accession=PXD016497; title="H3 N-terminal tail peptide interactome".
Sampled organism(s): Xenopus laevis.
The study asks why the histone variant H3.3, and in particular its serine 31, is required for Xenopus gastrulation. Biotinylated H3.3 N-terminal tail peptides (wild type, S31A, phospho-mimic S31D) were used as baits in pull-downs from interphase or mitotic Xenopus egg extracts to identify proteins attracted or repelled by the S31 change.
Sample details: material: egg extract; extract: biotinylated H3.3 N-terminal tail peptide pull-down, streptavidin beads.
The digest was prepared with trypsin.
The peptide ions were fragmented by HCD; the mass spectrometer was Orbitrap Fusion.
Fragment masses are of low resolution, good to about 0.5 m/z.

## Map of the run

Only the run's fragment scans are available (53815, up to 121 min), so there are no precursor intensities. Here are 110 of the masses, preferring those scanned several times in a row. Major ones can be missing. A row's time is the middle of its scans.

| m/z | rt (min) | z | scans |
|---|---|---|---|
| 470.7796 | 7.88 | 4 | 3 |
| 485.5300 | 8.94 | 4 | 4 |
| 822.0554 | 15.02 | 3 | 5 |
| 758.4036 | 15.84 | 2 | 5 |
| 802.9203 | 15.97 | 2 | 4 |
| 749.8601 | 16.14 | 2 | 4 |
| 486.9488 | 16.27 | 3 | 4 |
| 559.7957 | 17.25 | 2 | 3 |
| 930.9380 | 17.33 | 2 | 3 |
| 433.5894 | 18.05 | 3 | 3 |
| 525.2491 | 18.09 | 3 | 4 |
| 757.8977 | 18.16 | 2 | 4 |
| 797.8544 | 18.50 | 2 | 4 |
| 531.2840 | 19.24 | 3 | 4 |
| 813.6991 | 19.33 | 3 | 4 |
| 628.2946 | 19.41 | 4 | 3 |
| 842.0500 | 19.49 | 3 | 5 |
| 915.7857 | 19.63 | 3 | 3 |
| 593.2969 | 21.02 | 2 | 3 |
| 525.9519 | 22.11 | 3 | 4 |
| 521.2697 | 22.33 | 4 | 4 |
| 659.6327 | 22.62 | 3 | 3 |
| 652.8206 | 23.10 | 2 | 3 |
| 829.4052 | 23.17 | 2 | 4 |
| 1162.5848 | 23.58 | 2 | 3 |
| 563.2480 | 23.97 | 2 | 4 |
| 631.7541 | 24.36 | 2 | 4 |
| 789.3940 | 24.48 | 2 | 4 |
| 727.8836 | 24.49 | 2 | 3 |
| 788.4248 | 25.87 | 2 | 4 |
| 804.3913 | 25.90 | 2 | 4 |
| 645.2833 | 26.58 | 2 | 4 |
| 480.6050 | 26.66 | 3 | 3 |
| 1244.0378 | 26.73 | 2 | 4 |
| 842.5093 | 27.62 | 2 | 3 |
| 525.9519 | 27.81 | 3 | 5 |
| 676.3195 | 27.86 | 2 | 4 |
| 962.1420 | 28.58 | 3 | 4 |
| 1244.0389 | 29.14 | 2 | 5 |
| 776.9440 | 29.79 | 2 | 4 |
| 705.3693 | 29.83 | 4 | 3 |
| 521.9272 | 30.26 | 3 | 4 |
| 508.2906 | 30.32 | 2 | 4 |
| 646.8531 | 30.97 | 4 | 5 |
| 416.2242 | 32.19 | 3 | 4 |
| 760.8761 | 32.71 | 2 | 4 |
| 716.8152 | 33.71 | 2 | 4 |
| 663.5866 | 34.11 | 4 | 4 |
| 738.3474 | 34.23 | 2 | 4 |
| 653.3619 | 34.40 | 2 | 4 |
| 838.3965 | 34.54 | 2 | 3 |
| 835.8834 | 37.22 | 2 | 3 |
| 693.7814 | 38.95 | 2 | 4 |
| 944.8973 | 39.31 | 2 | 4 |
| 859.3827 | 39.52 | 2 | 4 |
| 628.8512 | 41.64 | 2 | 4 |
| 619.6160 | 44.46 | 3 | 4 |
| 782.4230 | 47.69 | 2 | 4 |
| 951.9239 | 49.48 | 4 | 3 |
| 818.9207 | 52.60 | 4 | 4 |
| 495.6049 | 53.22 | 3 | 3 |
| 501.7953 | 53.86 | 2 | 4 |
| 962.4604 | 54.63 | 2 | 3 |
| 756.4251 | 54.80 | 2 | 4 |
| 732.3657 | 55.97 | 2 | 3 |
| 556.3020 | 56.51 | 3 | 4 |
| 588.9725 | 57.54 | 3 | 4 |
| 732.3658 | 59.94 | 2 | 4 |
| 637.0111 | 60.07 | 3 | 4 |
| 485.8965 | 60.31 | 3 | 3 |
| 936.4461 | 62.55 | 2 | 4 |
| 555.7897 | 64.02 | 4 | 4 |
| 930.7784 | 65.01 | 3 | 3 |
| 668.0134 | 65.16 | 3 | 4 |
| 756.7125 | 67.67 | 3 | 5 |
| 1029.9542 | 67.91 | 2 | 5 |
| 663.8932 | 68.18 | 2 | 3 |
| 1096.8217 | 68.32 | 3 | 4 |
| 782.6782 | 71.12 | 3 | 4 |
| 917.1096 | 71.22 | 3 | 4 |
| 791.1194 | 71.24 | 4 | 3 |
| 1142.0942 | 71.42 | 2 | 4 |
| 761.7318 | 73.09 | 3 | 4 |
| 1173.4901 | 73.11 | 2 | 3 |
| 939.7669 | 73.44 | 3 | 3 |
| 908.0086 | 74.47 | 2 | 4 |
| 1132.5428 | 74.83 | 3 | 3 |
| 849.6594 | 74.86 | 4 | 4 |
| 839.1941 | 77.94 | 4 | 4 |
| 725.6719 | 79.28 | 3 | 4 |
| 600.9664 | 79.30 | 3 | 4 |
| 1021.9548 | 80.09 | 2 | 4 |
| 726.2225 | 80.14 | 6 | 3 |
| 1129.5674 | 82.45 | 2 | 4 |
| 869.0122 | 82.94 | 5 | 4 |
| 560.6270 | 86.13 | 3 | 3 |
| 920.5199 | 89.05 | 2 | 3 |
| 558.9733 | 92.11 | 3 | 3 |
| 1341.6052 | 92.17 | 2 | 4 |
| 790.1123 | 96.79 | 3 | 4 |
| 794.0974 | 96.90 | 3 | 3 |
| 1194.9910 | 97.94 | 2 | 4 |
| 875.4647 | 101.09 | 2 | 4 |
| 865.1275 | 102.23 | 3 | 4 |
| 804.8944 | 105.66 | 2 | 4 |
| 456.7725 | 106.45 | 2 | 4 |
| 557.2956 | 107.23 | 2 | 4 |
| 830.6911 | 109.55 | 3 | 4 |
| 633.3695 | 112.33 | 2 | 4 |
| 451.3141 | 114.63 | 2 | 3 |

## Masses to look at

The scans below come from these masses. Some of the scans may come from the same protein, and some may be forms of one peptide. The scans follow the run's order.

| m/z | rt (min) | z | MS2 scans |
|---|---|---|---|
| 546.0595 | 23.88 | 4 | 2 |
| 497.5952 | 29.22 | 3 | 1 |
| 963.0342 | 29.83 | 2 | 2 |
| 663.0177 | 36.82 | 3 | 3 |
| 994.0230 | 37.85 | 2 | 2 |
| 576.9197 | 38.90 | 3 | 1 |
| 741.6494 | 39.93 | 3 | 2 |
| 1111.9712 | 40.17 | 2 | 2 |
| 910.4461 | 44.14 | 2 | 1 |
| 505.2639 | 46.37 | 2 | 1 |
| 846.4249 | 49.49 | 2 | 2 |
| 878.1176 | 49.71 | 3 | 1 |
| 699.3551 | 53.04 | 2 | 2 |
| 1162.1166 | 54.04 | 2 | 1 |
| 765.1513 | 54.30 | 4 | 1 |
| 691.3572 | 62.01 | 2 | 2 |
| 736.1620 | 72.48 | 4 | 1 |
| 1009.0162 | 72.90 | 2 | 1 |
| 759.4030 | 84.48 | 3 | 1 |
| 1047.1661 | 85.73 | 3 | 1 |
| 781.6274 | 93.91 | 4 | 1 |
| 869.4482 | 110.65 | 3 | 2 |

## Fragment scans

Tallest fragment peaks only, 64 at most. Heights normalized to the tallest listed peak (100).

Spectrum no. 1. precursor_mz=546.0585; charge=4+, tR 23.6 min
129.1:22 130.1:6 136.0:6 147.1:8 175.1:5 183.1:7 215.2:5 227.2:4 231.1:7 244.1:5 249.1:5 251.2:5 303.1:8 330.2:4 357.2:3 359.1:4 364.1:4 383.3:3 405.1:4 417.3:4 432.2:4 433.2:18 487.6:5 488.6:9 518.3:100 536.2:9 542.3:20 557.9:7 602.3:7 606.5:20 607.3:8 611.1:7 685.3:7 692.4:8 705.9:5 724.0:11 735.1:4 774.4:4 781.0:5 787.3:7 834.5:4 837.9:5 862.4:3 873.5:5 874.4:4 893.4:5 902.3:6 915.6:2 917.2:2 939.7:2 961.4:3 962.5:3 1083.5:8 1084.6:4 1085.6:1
Labelled peaks: 147.1: y1 +K; 774.4: y6; 873.5: y7 +V; 542.3: y9^2 +PI; 611.1: y10^2 +H; 724.0: y12^2 +PE; 781.0: y13^2 +N; 902.3: y15^2 +EI; 961.4: b8; 129.1: y1-H2O; 249.1: b2-NH3; 874.4: y7 iso1
Rank 1: KHLEINPEHPIVETLRQK - very strong
Protein: Heat shock cognate protein HSP 90-beta (hsp90ab1, Q6AZV1)

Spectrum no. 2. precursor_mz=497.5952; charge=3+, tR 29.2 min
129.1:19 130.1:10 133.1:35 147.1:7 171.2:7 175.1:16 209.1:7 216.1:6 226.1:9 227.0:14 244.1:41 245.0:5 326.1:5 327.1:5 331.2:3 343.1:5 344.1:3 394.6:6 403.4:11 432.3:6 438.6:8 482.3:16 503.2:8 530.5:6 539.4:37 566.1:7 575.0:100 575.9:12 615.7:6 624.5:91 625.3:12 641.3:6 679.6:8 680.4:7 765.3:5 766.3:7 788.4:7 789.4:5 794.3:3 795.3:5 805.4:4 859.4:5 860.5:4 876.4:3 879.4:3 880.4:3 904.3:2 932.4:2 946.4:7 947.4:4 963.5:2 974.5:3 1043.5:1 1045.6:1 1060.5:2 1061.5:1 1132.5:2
Labelled peaks: 175.1: y1 +R; 805.4: y6; 403.4: y6^2; 876.4: y7 +A; 438.6: y7^2; 963.5: y8 +S; 482.3: y8^2; 539.4: y9^2 +N; 575.0: y10^2 +A; 624.5: y11^2 +V; 244.1: b2 +DQ; 343.1: b3 +V; 932.4: b9; 1061.5: b10 +E; 641.3: y5-NH3; 226.1: b2-H2O; 227.0: b2-NH3; 326.1: b3-NH3; 216.1: a2
Rank 1: DQVANSAFVERVR - very strong
Protein: Heat shock cognate protein HSP 90-beta (hsp90ab1, Q6AZV1)

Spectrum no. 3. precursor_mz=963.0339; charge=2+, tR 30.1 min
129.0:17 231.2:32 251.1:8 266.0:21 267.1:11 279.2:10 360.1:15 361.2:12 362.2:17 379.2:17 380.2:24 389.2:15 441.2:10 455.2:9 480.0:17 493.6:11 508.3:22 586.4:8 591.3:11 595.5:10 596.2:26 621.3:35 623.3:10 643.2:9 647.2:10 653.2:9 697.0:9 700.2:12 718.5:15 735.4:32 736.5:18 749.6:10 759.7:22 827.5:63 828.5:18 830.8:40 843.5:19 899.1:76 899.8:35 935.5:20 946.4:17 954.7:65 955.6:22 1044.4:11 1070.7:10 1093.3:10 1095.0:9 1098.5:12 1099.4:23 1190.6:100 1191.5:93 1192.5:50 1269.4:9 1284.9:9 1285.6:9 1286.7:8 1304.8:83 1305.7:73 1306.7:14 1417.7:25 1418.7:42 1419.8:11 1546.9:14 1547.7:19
Labelled peaks: 389.2: y3 +TLR; 827.5: y7; 1190.6: y10 +PEH; 1304.8: y11 +N; 1417.7: y12 +I; 1546.9: y13 +E; 830.8: y14^2 +L; 899.1: y15^2 +H; 266.0: b2 +KH; 379.2: b3 +L; 508.3: b4 +E; 621.3: b5 +I; 735.4: b6 +N; 1098.5: b9 +PEH; 362.2: b3-NH3; 718.5: b6-NH3; 736.5: b6 iso1; 828.5: y7 iso1; 1191.5: y10 iso1; 1305.7: y11 iso1
Rank 1: KHLEINPEHPIVETLR - very strong
Protein: Heat shock cognate protein HSP 90-beta (hsp90ab1, Q6AZV1)

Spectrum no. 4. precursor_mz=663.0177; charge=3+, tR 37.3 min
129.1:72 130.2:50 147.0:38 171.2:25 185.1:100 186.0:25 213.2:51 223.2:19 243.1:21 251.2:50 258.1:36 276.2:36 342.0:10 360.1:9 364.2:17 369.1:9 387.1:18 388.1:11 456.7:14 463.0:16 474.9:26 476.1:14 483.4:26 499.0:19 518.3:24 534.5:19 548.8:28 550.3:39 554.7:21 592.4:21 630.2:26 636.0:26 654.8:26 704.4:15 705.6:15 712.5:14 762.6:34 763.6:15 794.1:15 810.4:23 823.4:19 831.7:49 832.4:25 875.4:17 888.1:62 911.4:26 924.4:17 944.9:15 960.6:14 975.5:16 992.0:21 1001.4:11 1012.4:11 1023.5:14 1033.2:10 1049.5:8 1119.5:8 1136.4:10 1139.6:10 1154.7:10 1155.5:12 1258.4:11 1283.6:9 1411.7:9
Labelled peaks: 147.0: y1 +K; 276.2: y2 +E; 518.3: y4 +LE; 810.4: y6 +EY; 911.4: y7 +T; 1154.7: y9 +DQ; 1283.6: y10 +E; 1411.7: y11 +K; 762.6: y12^2 +L; 831.7: y13^2 +H; 554.7: y13^3; 888.1: y14^2 +L; 592.4: y14^3; 944.9: y15^2 +I; 630.2: y15^3; 213.2: b2 +VI; 704.4: b6; 474.9: b8^2 +ED; 129.1: y1-H2O; 258.1: y2-H2O; 185.1: a2
Rank 1: VILHLKEDQTEYLEEK - very strong
Protein: Heat shock cognate protein HSP 90-beta (hsp90ab1, Q6AZV1)

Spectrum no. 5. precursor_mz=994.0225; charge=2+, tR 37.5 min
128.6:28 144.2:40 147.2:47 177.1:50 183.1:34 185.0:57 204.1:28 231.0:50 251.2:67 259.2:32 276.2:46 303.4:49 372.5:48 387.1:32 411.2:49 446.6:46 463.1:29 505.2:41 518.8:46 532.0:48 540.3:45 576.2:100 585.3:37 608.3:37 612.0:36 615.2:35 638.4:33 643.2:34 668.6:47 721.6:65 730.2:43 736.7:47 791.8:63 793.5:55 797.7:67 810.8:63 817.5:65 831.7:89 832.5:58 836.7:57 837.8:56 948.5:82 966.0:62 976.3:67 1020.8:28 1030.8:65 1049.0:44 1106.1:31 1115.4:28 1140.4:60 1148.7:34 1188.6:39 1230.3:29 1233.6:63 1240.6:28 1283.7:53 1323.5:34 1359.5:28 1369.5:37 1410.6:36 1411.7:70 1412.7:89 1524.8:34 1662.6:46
The same neutral mass as scan 4, at another charge and at about the same time. Recurring here: that scan's y1, y2, y10, y11 and y13^2.
Labelled peaks: 147.2: y1 +K; 276.2: y2 +E; 1283.7: y10; 1411.7: y11 +K; 1524.8: y12 +L; 831.7: y13^2 +H; 463.1: b4; 576.2: b5 +L; 948.5: b8 +KED; 185.0: a2
Rank 1: VILHLKEDQTEYLEEK - very strong
Protein: Heat shock cognate protein HSP 90-beta (hsp90ab1, Q6AZV1)

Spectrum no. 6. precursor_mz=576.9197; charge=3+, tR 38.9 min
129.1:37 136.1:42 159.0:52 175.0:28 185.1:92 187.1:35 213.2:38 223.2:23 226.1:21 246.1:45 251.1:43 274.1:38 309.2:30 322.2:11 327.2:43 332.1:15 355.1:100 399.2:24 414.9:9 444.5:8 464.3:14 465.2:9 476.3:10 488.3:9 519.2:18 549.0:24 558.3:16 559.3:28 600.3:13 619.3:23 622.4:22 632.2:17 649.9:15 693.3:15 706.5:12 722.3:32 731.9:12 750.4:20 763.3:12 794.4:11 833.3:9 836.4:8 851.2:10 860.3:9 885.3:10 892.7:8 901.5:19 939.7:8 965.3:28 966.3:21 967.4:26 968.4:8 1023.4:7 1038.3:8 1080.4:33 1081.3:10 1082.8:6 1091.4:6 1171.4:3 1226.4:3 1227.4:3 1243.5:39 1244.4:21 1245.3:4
Labelled peaks: 175.0: y1 +R; 399.2: y3 +SH; 619.3: y5 +GY; 722.3: y6 +C; 851.2: y7 +E; 965.3: y8 +N; 1080.4: y9 +D; 1243.5: y10 +Y; 622.4: y10^2; 213.2: b2 +LV; 833.3: y7-H2O; 1226.4: y10-NH3; 706.5: y11-H2O^2; 860.3: b7-H2O; 185.1: a2; 136.1: immonium Y; 159.0: immonium W; 966.3: y8 iso1; 1081.3: y9 iso1; 1227.4: y10-NH3 iso1; 1244.4: y10 iso1
Rank 1: LVSWYDNECGYSHR - very strong
Protein: a variant or close relative of Glyceraldehyde-3-phosphate dehydrogenase (gapdh, P51469)

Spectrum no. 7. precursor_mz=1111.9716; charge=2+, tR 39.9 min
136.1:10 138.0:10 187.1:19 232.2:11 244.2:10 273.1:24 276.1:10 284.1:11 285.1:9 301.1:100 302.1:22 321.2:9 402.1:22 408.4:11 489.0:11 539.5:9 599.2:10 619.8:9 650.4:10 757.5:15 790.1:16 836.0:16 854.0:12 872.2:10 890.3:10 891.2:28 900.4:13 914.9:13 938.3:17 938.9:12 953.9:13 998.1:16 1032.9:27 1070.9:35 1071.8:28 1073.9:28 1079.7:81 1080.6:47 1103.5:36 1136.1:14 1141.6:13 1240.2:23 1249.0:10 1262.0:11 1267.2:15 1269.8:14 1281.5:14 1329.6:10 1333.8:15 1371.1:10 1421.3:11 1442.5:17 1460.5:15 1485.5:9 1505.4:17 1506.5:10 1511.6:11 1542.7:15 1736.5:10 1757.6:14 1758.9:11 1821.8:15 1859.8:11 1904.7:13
Labelled peaks: 1333.8: y11; 1821.8: y16; 301.1: b2 +YH; 402.1: b3 +T; 489.0: b4 +S; 890.3: b8; 244.2: y2-H2O; 1904.7: y17-H2O; 599.2: b5-H2O; 757.5: b7-H2O; 273.1: a2
Rank 1: YHTSQTGDEMASLTEYM[Oxidation]SR - moderate / YHTSQTGDEM[Oxidation]ASLTEYMSR - very weak
Protein: a variant or close relative of Heat shock cognate protein HSP 90-beta (hsp90ab1, Q6AZV1)

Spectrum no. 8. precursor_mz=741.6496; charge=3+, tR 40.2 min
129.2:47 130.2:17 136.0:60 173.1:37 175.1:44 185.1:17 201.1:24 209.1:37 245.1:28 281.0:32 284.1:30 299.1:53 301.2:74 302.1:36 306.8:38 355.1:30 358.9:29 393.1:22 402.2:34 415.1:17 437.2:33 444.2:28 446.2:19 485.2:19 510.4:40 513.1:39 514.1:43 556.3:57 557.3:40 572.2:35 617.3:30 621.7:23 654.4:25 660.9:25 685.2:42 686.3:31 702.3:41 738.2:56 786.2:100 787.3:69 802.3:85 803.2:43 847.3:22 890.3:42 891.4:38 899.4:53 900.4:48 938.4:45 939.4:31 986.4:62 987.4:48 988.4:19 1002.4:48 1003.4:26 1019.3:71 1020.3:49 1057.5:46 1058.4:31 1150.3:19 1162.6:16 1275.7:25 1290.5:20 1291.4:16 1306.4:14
Labelled peaks: 175.1: y1 +R; 393.1: y3 +MS; 556.3: y4 +Y; 685.2: y5 +E; 786.2: y6 +T; 899.4: y7 +L; 986.4: y8 +S; 1057.5: y9 +A; 301.2: b2 +YH; 402.2: b3 +T; 617.3: b5 +SQ; 890.3: b8 +TGD; 446.2: b8^2; 1019.3: b9 +E; 510.4: b9^2; 1306.4: b12-H2O; 245.1: y2-NH3 or b4^2; 136.0: immonium Y; 987.4: y8 iso1; 1020.3: b9 iso1; 1058.4: y9 iso1
Rank 1: YHTSQTGDEM[Oxidation]ASLTEYMSR - very strong
Protein: a variant or close relative of Heat shock cognate protein HSP 90-beta (hsp90ab1, Q6AZV1)

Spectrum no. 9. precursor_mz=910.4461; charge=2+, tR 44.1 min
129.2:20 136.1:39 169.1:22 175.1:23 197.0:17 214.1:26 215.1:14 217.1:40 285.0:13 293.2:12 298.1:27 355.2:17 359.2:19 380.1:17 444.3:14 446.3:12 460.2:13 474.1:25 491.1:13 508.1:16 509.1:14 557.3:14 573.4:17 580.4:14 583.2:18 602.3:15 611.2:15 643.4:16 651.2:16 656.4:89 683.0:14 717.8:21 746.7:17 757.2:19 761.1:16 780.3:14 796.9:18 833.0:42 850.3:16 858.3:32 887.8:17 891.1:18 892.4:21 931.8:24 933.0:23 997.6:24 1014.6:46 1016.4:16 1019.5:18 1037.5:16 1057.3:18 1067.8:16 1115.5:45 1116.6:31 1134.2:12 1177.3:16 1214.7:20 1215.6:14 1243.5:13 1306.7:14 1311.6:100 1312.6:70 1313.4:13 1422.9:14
Labelled peaks: 175.1: y1 +R; 359.2: y3 +AI; 474.1: y4 +D; 602.3: y6 +GA; 858.3: y8 +QQ; 1014.6: y10 +GV; 508.1: y10^2; 1115.5: y11 +T; 1214.7: y12 +V; 1311.6: y13 +P; 656.4: y13^2; 217.1: b2 +SE; 380.1: b3 +Y; 491.1: b4-H2O; 136.1: immonium Y; 1116.6: y11 iso1; 1215.6: y12 iso1; 1312.6: y13 iso1
Rank 1: SEYEPVTGVQQGADAIR - very strong
Protein: Methylthioribose-1-phosphate isomerase (mri1, Q4FZP2)

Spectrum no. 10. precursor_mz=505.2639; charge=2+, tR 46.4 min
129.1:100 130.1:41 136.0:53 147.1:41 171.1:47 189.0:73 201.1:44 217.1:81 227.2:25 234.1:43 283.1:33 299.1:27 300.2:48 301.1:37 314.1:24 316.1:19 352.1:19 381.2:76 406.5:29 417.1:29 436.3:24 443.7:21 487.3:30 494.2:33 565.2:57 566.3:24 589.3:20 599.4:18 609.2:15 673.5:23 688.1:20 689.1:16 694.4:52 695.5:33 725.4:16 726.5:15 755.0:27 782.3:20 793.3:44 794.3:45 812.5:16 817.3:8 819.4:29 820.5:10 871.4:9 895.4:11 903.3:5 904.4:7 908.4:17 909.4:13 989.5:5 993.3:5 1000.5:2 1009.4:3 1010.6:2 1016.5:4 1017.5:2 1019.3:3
Labelled peaks: 147.1: y1 +K; 234.1: y2 +S; 381.2: y3 +F; 494.2: y4 +I; 565.2: y5 +A; 283.1: y5^2; 694.4: y6 +E; 793.3: y7 +V; 908.4: y8 +D; 217.1: b2 +TD; 316.1: b3 +V; 129.1: y1-H2O; 299.1: b3-NH3; 189.0: a2; 566.3: y5 iso1
Rank 1: TDVEAIFSK - very strong
Protein: Heterogeneous nuclear ribonucleoprotein C (C1/C2) S homeolog isoform X1 (hnrnpc.S, A0A8J1LHZ0)

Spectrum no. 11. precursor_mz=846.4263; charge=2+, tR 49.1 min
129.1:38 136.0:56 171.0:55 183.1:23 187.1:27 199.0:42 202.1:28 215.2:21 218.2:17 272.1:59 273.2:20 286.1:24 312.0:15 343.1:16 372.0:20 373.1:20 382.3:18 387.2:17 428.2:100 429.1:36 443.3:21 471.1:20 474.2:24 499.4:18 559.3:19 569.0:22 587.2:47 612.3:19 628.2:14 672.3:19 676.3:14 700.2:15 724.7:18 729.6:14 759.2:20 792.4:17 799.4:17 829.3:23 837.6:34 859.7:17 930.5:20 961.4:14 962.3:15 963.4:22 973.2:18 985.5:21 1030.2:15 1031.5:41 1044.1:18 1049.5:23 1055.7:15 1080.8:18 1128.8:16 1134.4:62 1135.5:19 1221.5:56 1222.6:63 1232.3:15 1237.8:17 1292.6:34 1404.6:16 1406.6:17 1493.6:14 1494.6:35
Labelled peaks: 218.2: y2 +AK; 428.2: y4 +PL; 499.4: y5 +A; 612.3: y6 +L; 829.3: y8 +NC; 930.5: y9 +T; 1031.5: y10 +T; 1134.4: y11 +C; 1221.5: y12 +S; 1292.6: y13 +A; 1406.6: y14 +N; 1493.6: y15 +S; 199.0: b2 +VV; 286.1: b3 +S; 471.1: b5 +NA; 129.1: y1-H2O; 171.0: a2; 837.6: prec-H2O^2; 429.1: y4 iso1; 1135.5: y11 iso1
Rank 1: VVSNASCTTNCLAPLAK - very strong
Protein: Glyceraldehyde-3-phosphate dehydrogenase (gapdh, P51469)

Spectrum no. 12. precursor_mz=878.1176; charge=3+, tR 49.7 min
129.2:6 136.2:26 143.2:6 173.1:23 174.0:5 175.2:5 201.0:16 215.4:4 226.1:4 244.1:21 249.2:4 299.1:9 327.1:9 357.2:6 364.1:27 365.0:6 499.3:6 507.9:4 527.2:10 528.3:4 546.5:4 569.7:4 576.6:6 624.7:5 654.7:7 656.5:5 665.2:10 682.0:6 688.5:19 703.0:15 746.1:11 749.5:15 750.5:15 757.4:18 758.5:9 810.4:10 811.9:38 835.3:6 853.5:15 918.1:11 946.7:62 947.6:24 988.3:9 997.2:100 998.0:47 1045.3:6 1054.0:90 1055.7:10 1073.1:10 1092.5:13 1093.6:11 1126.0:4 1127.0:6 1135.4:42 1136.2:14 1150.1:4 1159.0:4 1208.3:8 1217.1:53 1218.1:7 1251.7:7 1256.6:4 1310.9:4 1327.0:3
Labelled peaks: 175.2: y1 +R; 624.7: y11^2; 688.5: y12^2 +Q; 746.1: y13^2 +D; 810.4: y14^2 +K; 853.5: y15^2 +S; 918.1: y16^2 +E; 946.7: y17^2 +G; 997.2: y18^2 +T; 665.2: y18^3; 1054.0: y19^2 +I; 703.0: y19^3; 1135.4: y20^2 +Y; 757.4: y20^3; 811.9: y21^3 +Y; 201.0: b2 +SI; 364.1: b3 +Y; 527.2: b4 +Y; 835.3: b15^2; 173.1: a2; 988.3: b18^2 or y18-H2O^2; 136.2: immonium Y; 365.0: b3 iso1; 528.3: b4 iso1
Rank 1: SIYYITGESKDQVANSAFVERVR - very strong
Protein: Heat shock cognate protein HSP 90-beta (hsp90ab1, Q6AZV1)

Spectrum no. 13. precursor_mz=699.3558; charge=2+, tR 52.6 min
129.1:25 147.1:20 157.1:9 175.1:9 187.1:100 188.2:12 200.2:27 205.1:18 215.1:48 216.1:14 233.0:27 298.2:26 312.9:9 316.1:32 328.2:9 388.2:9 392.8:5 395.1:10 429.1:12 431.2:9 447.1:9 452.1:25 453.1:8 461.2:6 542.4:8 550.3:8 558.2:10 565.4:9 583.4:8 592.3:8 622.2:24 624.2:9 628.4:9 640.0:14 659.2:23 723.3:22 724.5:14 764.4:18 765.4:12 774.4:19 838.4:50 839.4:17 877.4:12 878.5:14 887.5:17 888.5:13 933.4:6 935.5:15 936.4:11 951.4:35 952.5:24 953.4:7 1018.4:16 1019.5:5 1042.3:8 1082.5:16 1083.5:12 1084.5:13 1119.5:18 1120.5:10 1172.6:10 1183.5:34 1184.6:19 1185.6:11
Labelled peaks: 147.1: y1 +K; 395.1: y3 +M[Oxidation]T; 452.1: y4 +G; 565.4: y5 +I; 622.2: y6 +G; 723.3: y7 +T; 838.4: y8 +D; 951.4: y9 +I; 1082.5: y10 +M; 1183.5: y11 +T; 592.3: y11^2; 215.1: b2 +TL; 316.1: b3 +T; 447.1: b4 +M; 129.1: y1-H2O; 933.4: y9-H2O; 298.2: b3-H2O; 429.1: b4-H2O; 187.1: a2; 453.1: y4 iso1; 839.4: y8 iso1; 952.5: y9 iso1; 1083.5: y10 iso1; 1184.6: y11 iso1
Rank 1: TLTMIDTGIGM[Oxidation]TK - very strong
Protein: Heat shock cognate protein HSP 90-beta (hsp90ab1, Q6AZV1)

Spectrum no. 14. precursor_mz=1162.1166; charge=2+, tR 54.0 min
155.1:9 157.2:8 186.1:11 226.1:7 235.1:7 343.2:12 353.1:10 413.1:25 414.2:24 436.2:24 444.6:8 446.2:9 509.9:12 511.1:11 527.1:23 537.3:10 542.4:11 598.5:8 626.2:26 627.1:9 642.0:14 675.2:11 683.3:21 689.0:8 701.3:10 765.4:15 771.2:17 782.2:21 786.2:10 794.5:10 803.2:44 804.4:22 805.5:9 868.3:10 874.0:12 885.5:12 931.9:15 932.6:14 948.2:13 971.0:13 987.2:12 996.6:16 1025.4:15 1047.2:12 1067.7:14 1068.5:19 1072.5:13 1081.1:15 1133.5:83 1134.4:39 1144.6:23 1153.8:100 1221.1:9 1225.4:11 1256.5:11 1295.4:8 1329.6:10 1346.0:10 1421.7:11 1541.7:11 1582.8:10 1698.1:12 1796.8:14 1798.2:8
Labelled peaks: 413.1: y3 +HEK; 527.1: y4 +N; 683.3: y6 +GV; 782.2: y7 +V; 1256.5: y11; 996.6: b10; 1067.7: b11 +A; 1295.4: b13 +PM; 1541.7: b15 +FV; 1796.8: b18 +VGV; 537.3: b5-H2O; 598.5: a6; 626.2: y5 or b6
Rank 1: RVVISAPSADAPMFVVGVNHEK - strong
Protein: Glyceraldehyde-3-phosphate dehydrogenase (gapdh, P51469)

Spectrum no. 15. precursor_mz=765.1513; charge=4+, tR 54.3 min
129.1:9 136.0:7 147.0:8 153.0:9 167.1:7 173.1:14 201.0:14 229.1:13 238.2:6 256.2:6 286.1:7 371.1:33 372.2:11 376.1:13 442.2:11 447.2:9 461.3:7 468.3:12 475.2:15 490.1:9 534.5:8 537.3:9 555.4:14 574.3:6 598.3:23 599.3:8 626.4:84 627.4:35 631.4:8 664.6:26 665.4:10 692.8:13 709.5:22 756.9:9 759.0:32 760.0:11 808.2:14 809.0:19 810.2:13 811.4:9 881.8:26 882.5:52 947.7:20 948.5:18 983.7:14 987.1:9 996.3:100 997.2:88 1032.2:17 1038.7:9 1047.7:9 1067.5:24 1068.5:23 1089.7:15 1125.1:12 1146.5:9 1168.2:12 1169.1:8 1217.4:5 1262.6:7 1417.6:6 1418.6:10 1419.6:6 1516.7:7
Against scan 14, this peptide measures about 734.36 Da heavier. Shared peaks include scan 14's b11. Moved by the same mass: scan 14's y6 to 1417.6 (y12 here), y7 to 1516.7 (y13 here).
Labelled peaks: 147.0: y1 +K; 461.3: y4 +NSL; 574.3: y9^2; 631.4: y10^2 +N; 1417.6: y12 +GV; 709.5: y12^2; 1516.7: y13 +V; 759.0: y13^2; 808.2: y14^2 +V; 947.7: y16^2 +MF; 996.3: y17^2 +P; 664.6: y17^3; 1168.2: y21^2; 256.2: b2 +RV; 468.3: b4 +VI; 555.4: b5 +S; 626.4: b6 +A; 1067.5: b11; 534.5: b11^2; 987.1: y17-H2O^2; 238.2: b2-H2O; 537.3: b5-H2O; 1146.5: b12-H2O; 598.3: a6; 136.0: immonium Y; 627.4: b6 iso1
Rank 1: RVVISAPSADAPMFVVGVNHEKYENSLK - very strong
Protein: Glyceraldehyde-3-phosphate dehydrogenase (gapdh, P51469)

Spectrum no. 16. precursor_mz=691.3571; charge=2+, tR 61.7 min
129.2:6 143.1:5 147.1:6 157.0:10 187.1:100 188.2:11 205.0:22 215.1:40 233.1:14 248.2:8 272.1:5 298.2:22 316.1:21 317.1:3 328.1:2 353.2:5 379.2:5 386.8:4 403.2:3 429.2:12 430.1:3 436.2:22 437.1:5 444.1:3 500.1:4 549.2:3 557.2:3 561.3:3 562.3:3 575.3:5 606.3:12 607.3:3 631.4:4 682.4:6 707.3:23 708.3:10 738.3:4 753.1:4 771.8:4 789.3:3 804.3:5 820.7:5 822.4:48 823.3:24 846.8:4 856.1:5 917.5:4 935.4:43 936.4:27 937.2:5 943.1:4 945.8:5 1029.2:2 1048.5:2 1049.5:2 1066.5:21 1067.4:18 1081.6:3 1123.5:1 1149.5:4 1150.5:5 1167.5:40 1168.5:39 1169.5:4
Against scan 13, this peptide measures about 16.00 Da lighter. Shared peaks include scan 13's b2, b3 and y1. Moved by the same mass: that scan's y3 to 379.2, y4 to 436.2, y5 to 549.2, y6 to 606.3, y7 to 707.3.
Labelled peaks: 147.1: y1 +K; 248.2: y2 +T; 379.2: y3 +M; 436.2: y4 +G; 549.2: y5 +I; 606.3: y6 +G; 707.3: y7 +T; 822.4: y8 +D; 935.4: y9 +I; 1066.5: y10 +M; 1167.5: y11 +T; 215.1: b2 +TL; 316.1: b3 +T; 804.3: y8-H2O; 917.5: y9-H2O; 1048.5: y10-H2O; 1049.5: y10-NH3; 1149.5: y11-H2O; 1150.5: y11-NH3; 298.2: b3-H2O; 429.2: b4-H2O; 187.1: a2; 682.4: prec-H2O^2; 437.1: y4 iso1; 607.3: y6 iso1; 708.3: y7 iso1; 823.3: y8 iso1; 936.4: y9 iso1; 1067.4: y10 iso1
Rank 1: TLTMIDTGIGMTK - very strong
Protein: Heat shock cognate protein HSP 90-beta (hsp90ab1, Q6AZV1)

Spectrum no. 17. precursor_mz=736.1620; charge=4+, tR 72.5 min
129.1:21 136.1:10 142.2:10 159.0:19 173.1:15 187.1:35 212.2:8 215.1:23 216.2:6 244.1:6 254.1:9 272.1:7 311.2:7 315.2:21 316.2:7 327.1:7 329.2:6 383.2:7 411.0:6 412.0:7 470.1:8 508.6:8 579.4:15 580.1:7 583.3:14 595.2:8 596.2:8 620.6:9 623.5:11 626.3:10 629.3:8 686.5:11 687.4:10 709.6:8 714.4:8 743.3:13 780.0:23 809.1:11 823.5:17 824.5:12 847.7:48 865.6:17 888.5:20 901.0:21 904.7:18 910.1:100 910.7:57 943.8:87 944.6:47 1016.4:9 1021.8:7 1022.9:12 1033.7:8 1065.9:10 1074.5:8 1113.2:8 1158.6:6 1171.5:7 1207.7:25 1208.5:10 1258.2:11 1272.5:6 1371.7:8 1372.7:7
Labelled peaks: 315.2: y3 +PAK; 579.4: y10^2; 1272.5: y11 +D; 1371.7: y12 +V; 686.5: y12^2; 623.5: y17^3; 1033.7: y19^2 +PT; 910.1: y25^3; 215.1: b2 +IT; 272.1: b3 +G; 1171.5: b11; 129.1: y1-H2O; 254.1: b3-H2O; 187.1: a2; 244.1: a3; 823.5: y7-NH3 or y22^3; 943.8: y8 or y26^3; 1372.7: y12 iso1
Rank 1: ITGMAFRVPTPNVSVVDLTCRLQKPAK - strong
Protein: Glyceraldehyde-3-phosphate dehydrogenase (gapdh, P51469)

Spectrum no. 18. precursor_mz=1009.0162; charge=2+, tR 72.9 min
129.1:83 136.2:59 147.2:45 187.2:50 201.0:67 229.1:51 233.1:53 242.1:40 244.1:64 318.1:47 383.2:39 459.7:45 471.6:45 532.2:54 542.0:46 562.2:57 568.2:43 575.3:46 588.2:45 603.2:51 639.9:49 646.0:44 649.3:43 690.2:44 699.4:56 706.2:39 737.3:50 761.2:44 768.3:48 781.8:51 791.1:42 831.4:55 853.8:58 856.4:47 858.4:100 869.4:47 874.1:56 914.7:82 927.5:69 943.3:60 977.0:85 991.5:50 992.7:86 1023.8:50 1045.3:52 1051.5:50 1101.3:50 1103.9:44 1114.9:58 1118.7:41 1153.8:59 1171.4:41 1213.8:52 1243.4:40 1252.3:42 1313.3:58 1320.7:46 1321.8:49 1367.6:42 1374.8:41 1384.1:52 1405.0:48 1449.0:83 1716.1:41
Labelled peaks: none made
Rank 1: unidentified

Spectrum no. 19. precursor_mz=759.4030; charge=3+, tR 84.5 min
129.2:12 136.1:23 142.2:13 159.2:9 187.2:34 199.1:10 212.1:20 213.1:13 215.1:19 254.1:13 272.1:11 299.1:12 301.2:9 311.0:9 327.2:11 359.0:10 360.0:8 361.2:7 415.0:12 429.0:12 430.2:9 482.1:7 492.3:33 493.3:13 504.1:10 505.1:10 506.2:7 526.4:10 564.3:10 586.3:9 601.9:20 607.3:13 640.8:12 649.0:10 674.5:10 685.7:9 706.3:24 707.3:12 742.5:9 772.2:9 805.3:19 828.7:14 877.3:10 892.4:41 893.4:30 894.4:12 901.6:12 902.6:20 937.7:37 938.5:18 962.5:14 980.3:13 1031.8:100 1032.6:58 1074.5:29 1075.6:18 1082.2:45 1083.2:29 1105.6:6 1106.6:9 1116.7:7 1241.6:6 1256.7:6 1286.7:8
Compared with scan 17, the neutral mass is about 665.43 Da lighter. Shared peaks include that scan's b2 and b3. Shifted by that mass: that scan's y11 to 607.3 (y5 here), y12 to 706.3 (y6 here).
Labelled peaks: 492.3: y4; 607.3: y5 +D; 706.3: y6 +V; 805.3: y7 +V; 892.4: y8 +S; 1105.6: y10 +NV; 828.7: y15^2; 937.7: y17^2 +AF; 1031.8: y19^2 +GM; 1082.2: y20^2 +T; 215.1: b2 +IT; 272.1: b3 +G; 1074.5: b10; 586.3: b11^2 +P; 1286.7: y12-NH3; 254.1: b3-H2O; 187.2: a2; 601.9: y11^2 or y16^3; 493.3: y4 iso1; 707.3: y6 iso1; 893.4: y8 iso1; 1075.6: b10 iso1
Rank 1: ITGMAFRVPTPNVSVVDLTCR - very strong
Protein: Glyceraldehyde-3-phosphate dehydrogenase (gapdh, P51469)

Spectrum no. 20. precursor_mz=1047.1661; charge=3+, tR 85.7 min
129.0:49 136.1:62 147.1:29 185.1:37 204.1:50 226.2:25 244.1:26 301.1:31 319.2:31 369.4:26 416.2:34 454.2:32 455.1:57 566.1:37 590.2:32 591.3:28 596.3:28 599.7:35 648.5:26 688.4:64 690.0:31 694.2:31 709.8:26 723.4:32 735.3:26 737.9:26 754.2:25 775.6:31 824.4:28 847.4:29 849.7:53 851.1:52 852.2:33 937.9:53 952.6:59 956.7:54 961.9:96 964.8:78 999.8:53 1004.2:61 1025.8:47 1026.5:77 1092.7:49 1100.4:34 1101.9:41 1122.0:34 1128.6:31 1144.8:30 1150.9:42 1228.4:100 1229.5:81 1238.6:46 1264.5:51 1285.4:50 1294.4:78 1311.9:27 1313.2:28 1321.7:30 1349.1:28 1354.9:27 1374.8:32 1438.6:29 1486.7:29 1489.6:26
Labelled peaks: 147.1: y1 +K; 204.1: y2 +G; 319.2: y3 +D; 723.4: y6 +KEF; 1092.7: y9 +QQL; 596.3: y10^2 +V; 956.7: y16^2; 1144.8: y19^2 +M[Oxidation]TE; 688.4: b6; 1228.4: b10; 1438.6: b12 +PI; 129.0: a1 or y1-H2O; 136.1: immonium Y; 1229.5: b10 iso1
Rank 1: RGFEVVYM[Oxidation]TEPIDEYCVQQLKEFDGK - strong
Protein: Heat shock cognate protein HSP 90-beta (hsp90ab1, Q6AZV1)

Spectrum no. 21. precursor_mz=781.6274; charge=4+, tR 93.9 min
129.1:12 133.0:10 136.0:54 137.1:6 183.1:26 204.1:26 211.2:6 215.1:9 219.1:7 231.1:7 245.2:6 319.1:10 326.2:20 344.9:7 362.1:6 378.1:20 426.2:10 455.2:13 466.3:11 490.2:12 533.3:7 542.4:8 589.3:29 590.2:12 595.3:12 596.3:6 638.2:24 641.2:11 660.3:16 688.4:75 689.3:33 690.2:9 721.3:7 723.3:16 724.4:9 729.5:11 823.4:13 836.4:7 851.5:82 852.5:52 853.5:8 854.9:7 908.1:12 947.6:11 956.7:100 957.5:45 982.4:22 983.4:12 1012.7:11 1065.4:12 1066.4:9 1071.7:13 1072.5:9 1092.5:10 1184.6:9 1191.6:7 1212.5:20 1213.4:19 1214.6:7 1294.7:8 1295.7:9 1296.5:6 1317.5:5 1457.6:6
Relative to scan 20, this peptide measures about 16.00 Da lighter. The peaks in common include scan 20's b6, y2, y3, y6, y9 and y16^2. Shifted by that mass: scan 20's b10 to 1212.5.
Labelled peaks: 204.1: y2 +GK; 319.1: y3 +D; 466.3: y4 +F; 595.3: y5 +E; 723.3: y6 +K; 362.1: y6^2; 836.4: y7 +L; 1092.5: y9 +QQ; 1191.6: y10 +V; 1294.7: y11 +C; 1457.6: y12 +Y; 729.5: y12^2; 908.1: y15^2 +IDE; 956.7: y16^2 +P; 638.2: y16^3; 1317.5: y22^2; 490.2: b4; 589.3: b5 +V; 688.4: b6 +V; 344.9: b6^2; 426.2: b7^2 +Y; 982.4: b8 +M; 542.4: b9^2 +T; 1212.5: b10 +E; 947.6: y16-H2O^2; 1065.4: b9-H2O; 660.3: a6; 823.4: a7; 1184.6: a10; 129.1: a1 or y1-H2O; 851.5: b7 or y14^2; 1071.7: y18^2 or b18-H2O^2; 136.0: immonium Y; 590.2: b5 iso1; 689.3: b6 iso1; 724.4: y6 iso1; 983.4: b8 iso1; 1066.4: b9-H2O iso1
Rank 1: RGFEVVYMTEPIDEYCVQQLKEFDGK - very strong
Protein: Heat shock cognate protein HSP 90-beta (hsp90ab1, Q6AZV1)

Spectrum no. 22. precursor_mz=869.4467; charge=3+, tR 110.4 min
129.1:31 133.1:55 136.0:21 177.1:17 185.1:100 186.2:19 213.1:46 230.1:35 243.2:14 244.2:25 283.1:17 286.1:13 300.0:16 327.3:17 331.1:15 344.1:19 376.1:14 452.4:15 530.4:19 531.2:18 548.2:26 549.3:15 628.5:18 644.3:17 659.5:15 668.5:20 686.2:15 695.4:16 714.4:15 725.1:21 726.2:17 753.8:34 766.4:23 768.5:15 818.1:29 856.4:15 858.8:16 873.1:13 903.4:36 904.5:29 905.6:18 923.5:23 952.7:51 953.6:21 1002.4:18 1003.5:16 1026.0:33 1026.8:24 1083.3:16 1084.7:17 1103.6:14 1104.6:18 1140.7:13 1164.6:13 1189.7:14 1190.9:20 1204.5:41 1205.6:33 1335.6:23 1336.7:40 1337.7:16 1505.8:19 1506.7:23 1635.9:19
Labelled peaks: 376.1: y3 +TQK; 548.2: y5 +TA; 695.4: y6 +F; 766.4: y7 +A; 903.4: y8 +H; 452.4: y8^2; 1002.4: y9 +V; 1103.6: y10 +T; 1204.5: y11 +T; 1335.6: y12 +M; 668.5: y12^2; 725.1: y13^2 +L; 1505.8: y14 +G; 753.8: y14^2; 818.1: y15^2 +E; 952.7: y18^2 +GIV; 1026.0: y19^2 +F; 1083.3: y20^2 +N; 1140.7: y21^2 +D; 213.1: b2 +VI; 327.3: b3 +N; 129.1: y1-H2O; 659.5: y12-H2O^2; 686.2: b6-NH3; 856.4: b8-NH3; 185.1: a2; 1205.6: y11 iso1
Rank 1: VINDNFGIVEGLMTTVHAFTATQK - very strong
Protein: Glyceraldehyde-3-phosphate dehydrogenase (gapdh, P51469)

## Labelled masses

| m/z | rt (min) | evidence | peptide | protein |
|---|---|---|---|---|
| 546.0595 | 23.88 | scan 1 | KHLEINPEHPIVETLRQK | hsp90ab1 |
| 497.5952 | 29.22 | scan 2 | DQVANSAFVERVR | hsp90ab1 |
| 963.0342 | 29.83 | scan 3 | KHLEINPEHPIVETLR | hsp90ab1 |
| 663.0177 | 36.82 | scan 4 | VILHLKEDQTEYLEEK | hsp90ab1 |
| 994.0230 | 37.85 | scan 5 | VILHLKEDQTEYLEEK | hsp90ab1 |
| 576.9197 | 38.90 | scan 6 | LVSWYDNECGYSHR | a variant or close relative of gapdh |
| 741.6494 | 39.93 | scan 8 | YHTSQTGDEM[Oxidation]ASLTEYMSR | a variant or close relative of hsp90ab1 |
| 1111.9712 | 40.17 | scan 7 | YHTSQTGDEMASLTEYM[Oxidation]SR (site uncertain) | a variant or close relative of hsp90ab1 |
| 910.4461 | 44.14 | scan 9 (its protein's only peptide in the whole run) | SEYEPVTGVQQGADAIR | mri1 (rests on one peptide) |
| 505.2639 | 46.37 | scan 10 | TDVEAIFSK | hnrnpc.S |
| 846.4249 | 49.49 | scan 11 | VVSNASCTTNCLAPLAK | gapdh |
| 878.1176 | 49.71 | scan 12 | SIYYITGESKDQVANSAFVERVR | hsp90ab1 |
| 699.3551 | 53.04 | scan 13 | TLTMIDTGIGM[Oxidation]TK | hsp90ab1 |
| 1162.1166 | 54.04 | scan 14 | RVVISAPSADAPMFVVGVNHEK | gapdh |
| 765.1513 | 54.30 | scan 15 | RVVISAPSADAPMFVVGVNHEKYENSLK | gapdh |
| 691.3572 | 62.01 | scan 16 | TLTMIDTGIGMTK | hsp90ab1 |
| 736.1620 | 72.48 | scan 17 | ITGMAFRVPTPNVSVVDLTCRLQKPAK | gapdh |
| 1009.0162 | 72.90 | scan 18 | unlabelled | - |
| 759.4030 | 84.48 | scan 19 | ITGMAFRVPTPNVSVVDLTCR | gapdh |
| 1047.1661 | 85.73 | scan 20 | RGFEVVYM[Oxidation]TEPIDEYCVQQLKEFDGK | hsp90ab1 |
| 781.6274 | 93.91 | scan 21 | RGFEVVYMTEPIDEYCVQQLKEFDGK | hsp90ab1 |
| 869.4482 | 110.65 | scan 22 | VINDNFGIVEGLMTTVHAFTATQK | gapdh |

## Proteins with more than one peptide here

- Scans 1, 2, 3, 4, 5, 7, 8, 12, 13, 16, 20 and 21: 8 peptides of Heat shock cognate protein HSP 90-beta (hsp90ab1, Q6AZV1) or of its close relatives.
- Scans 6, 11, 14, 15, 17, 19 and 22: 7 peptides of Glyceraldehyde-3-phosphate dehydrogenase (gapdh, P51469) or of its close relatives.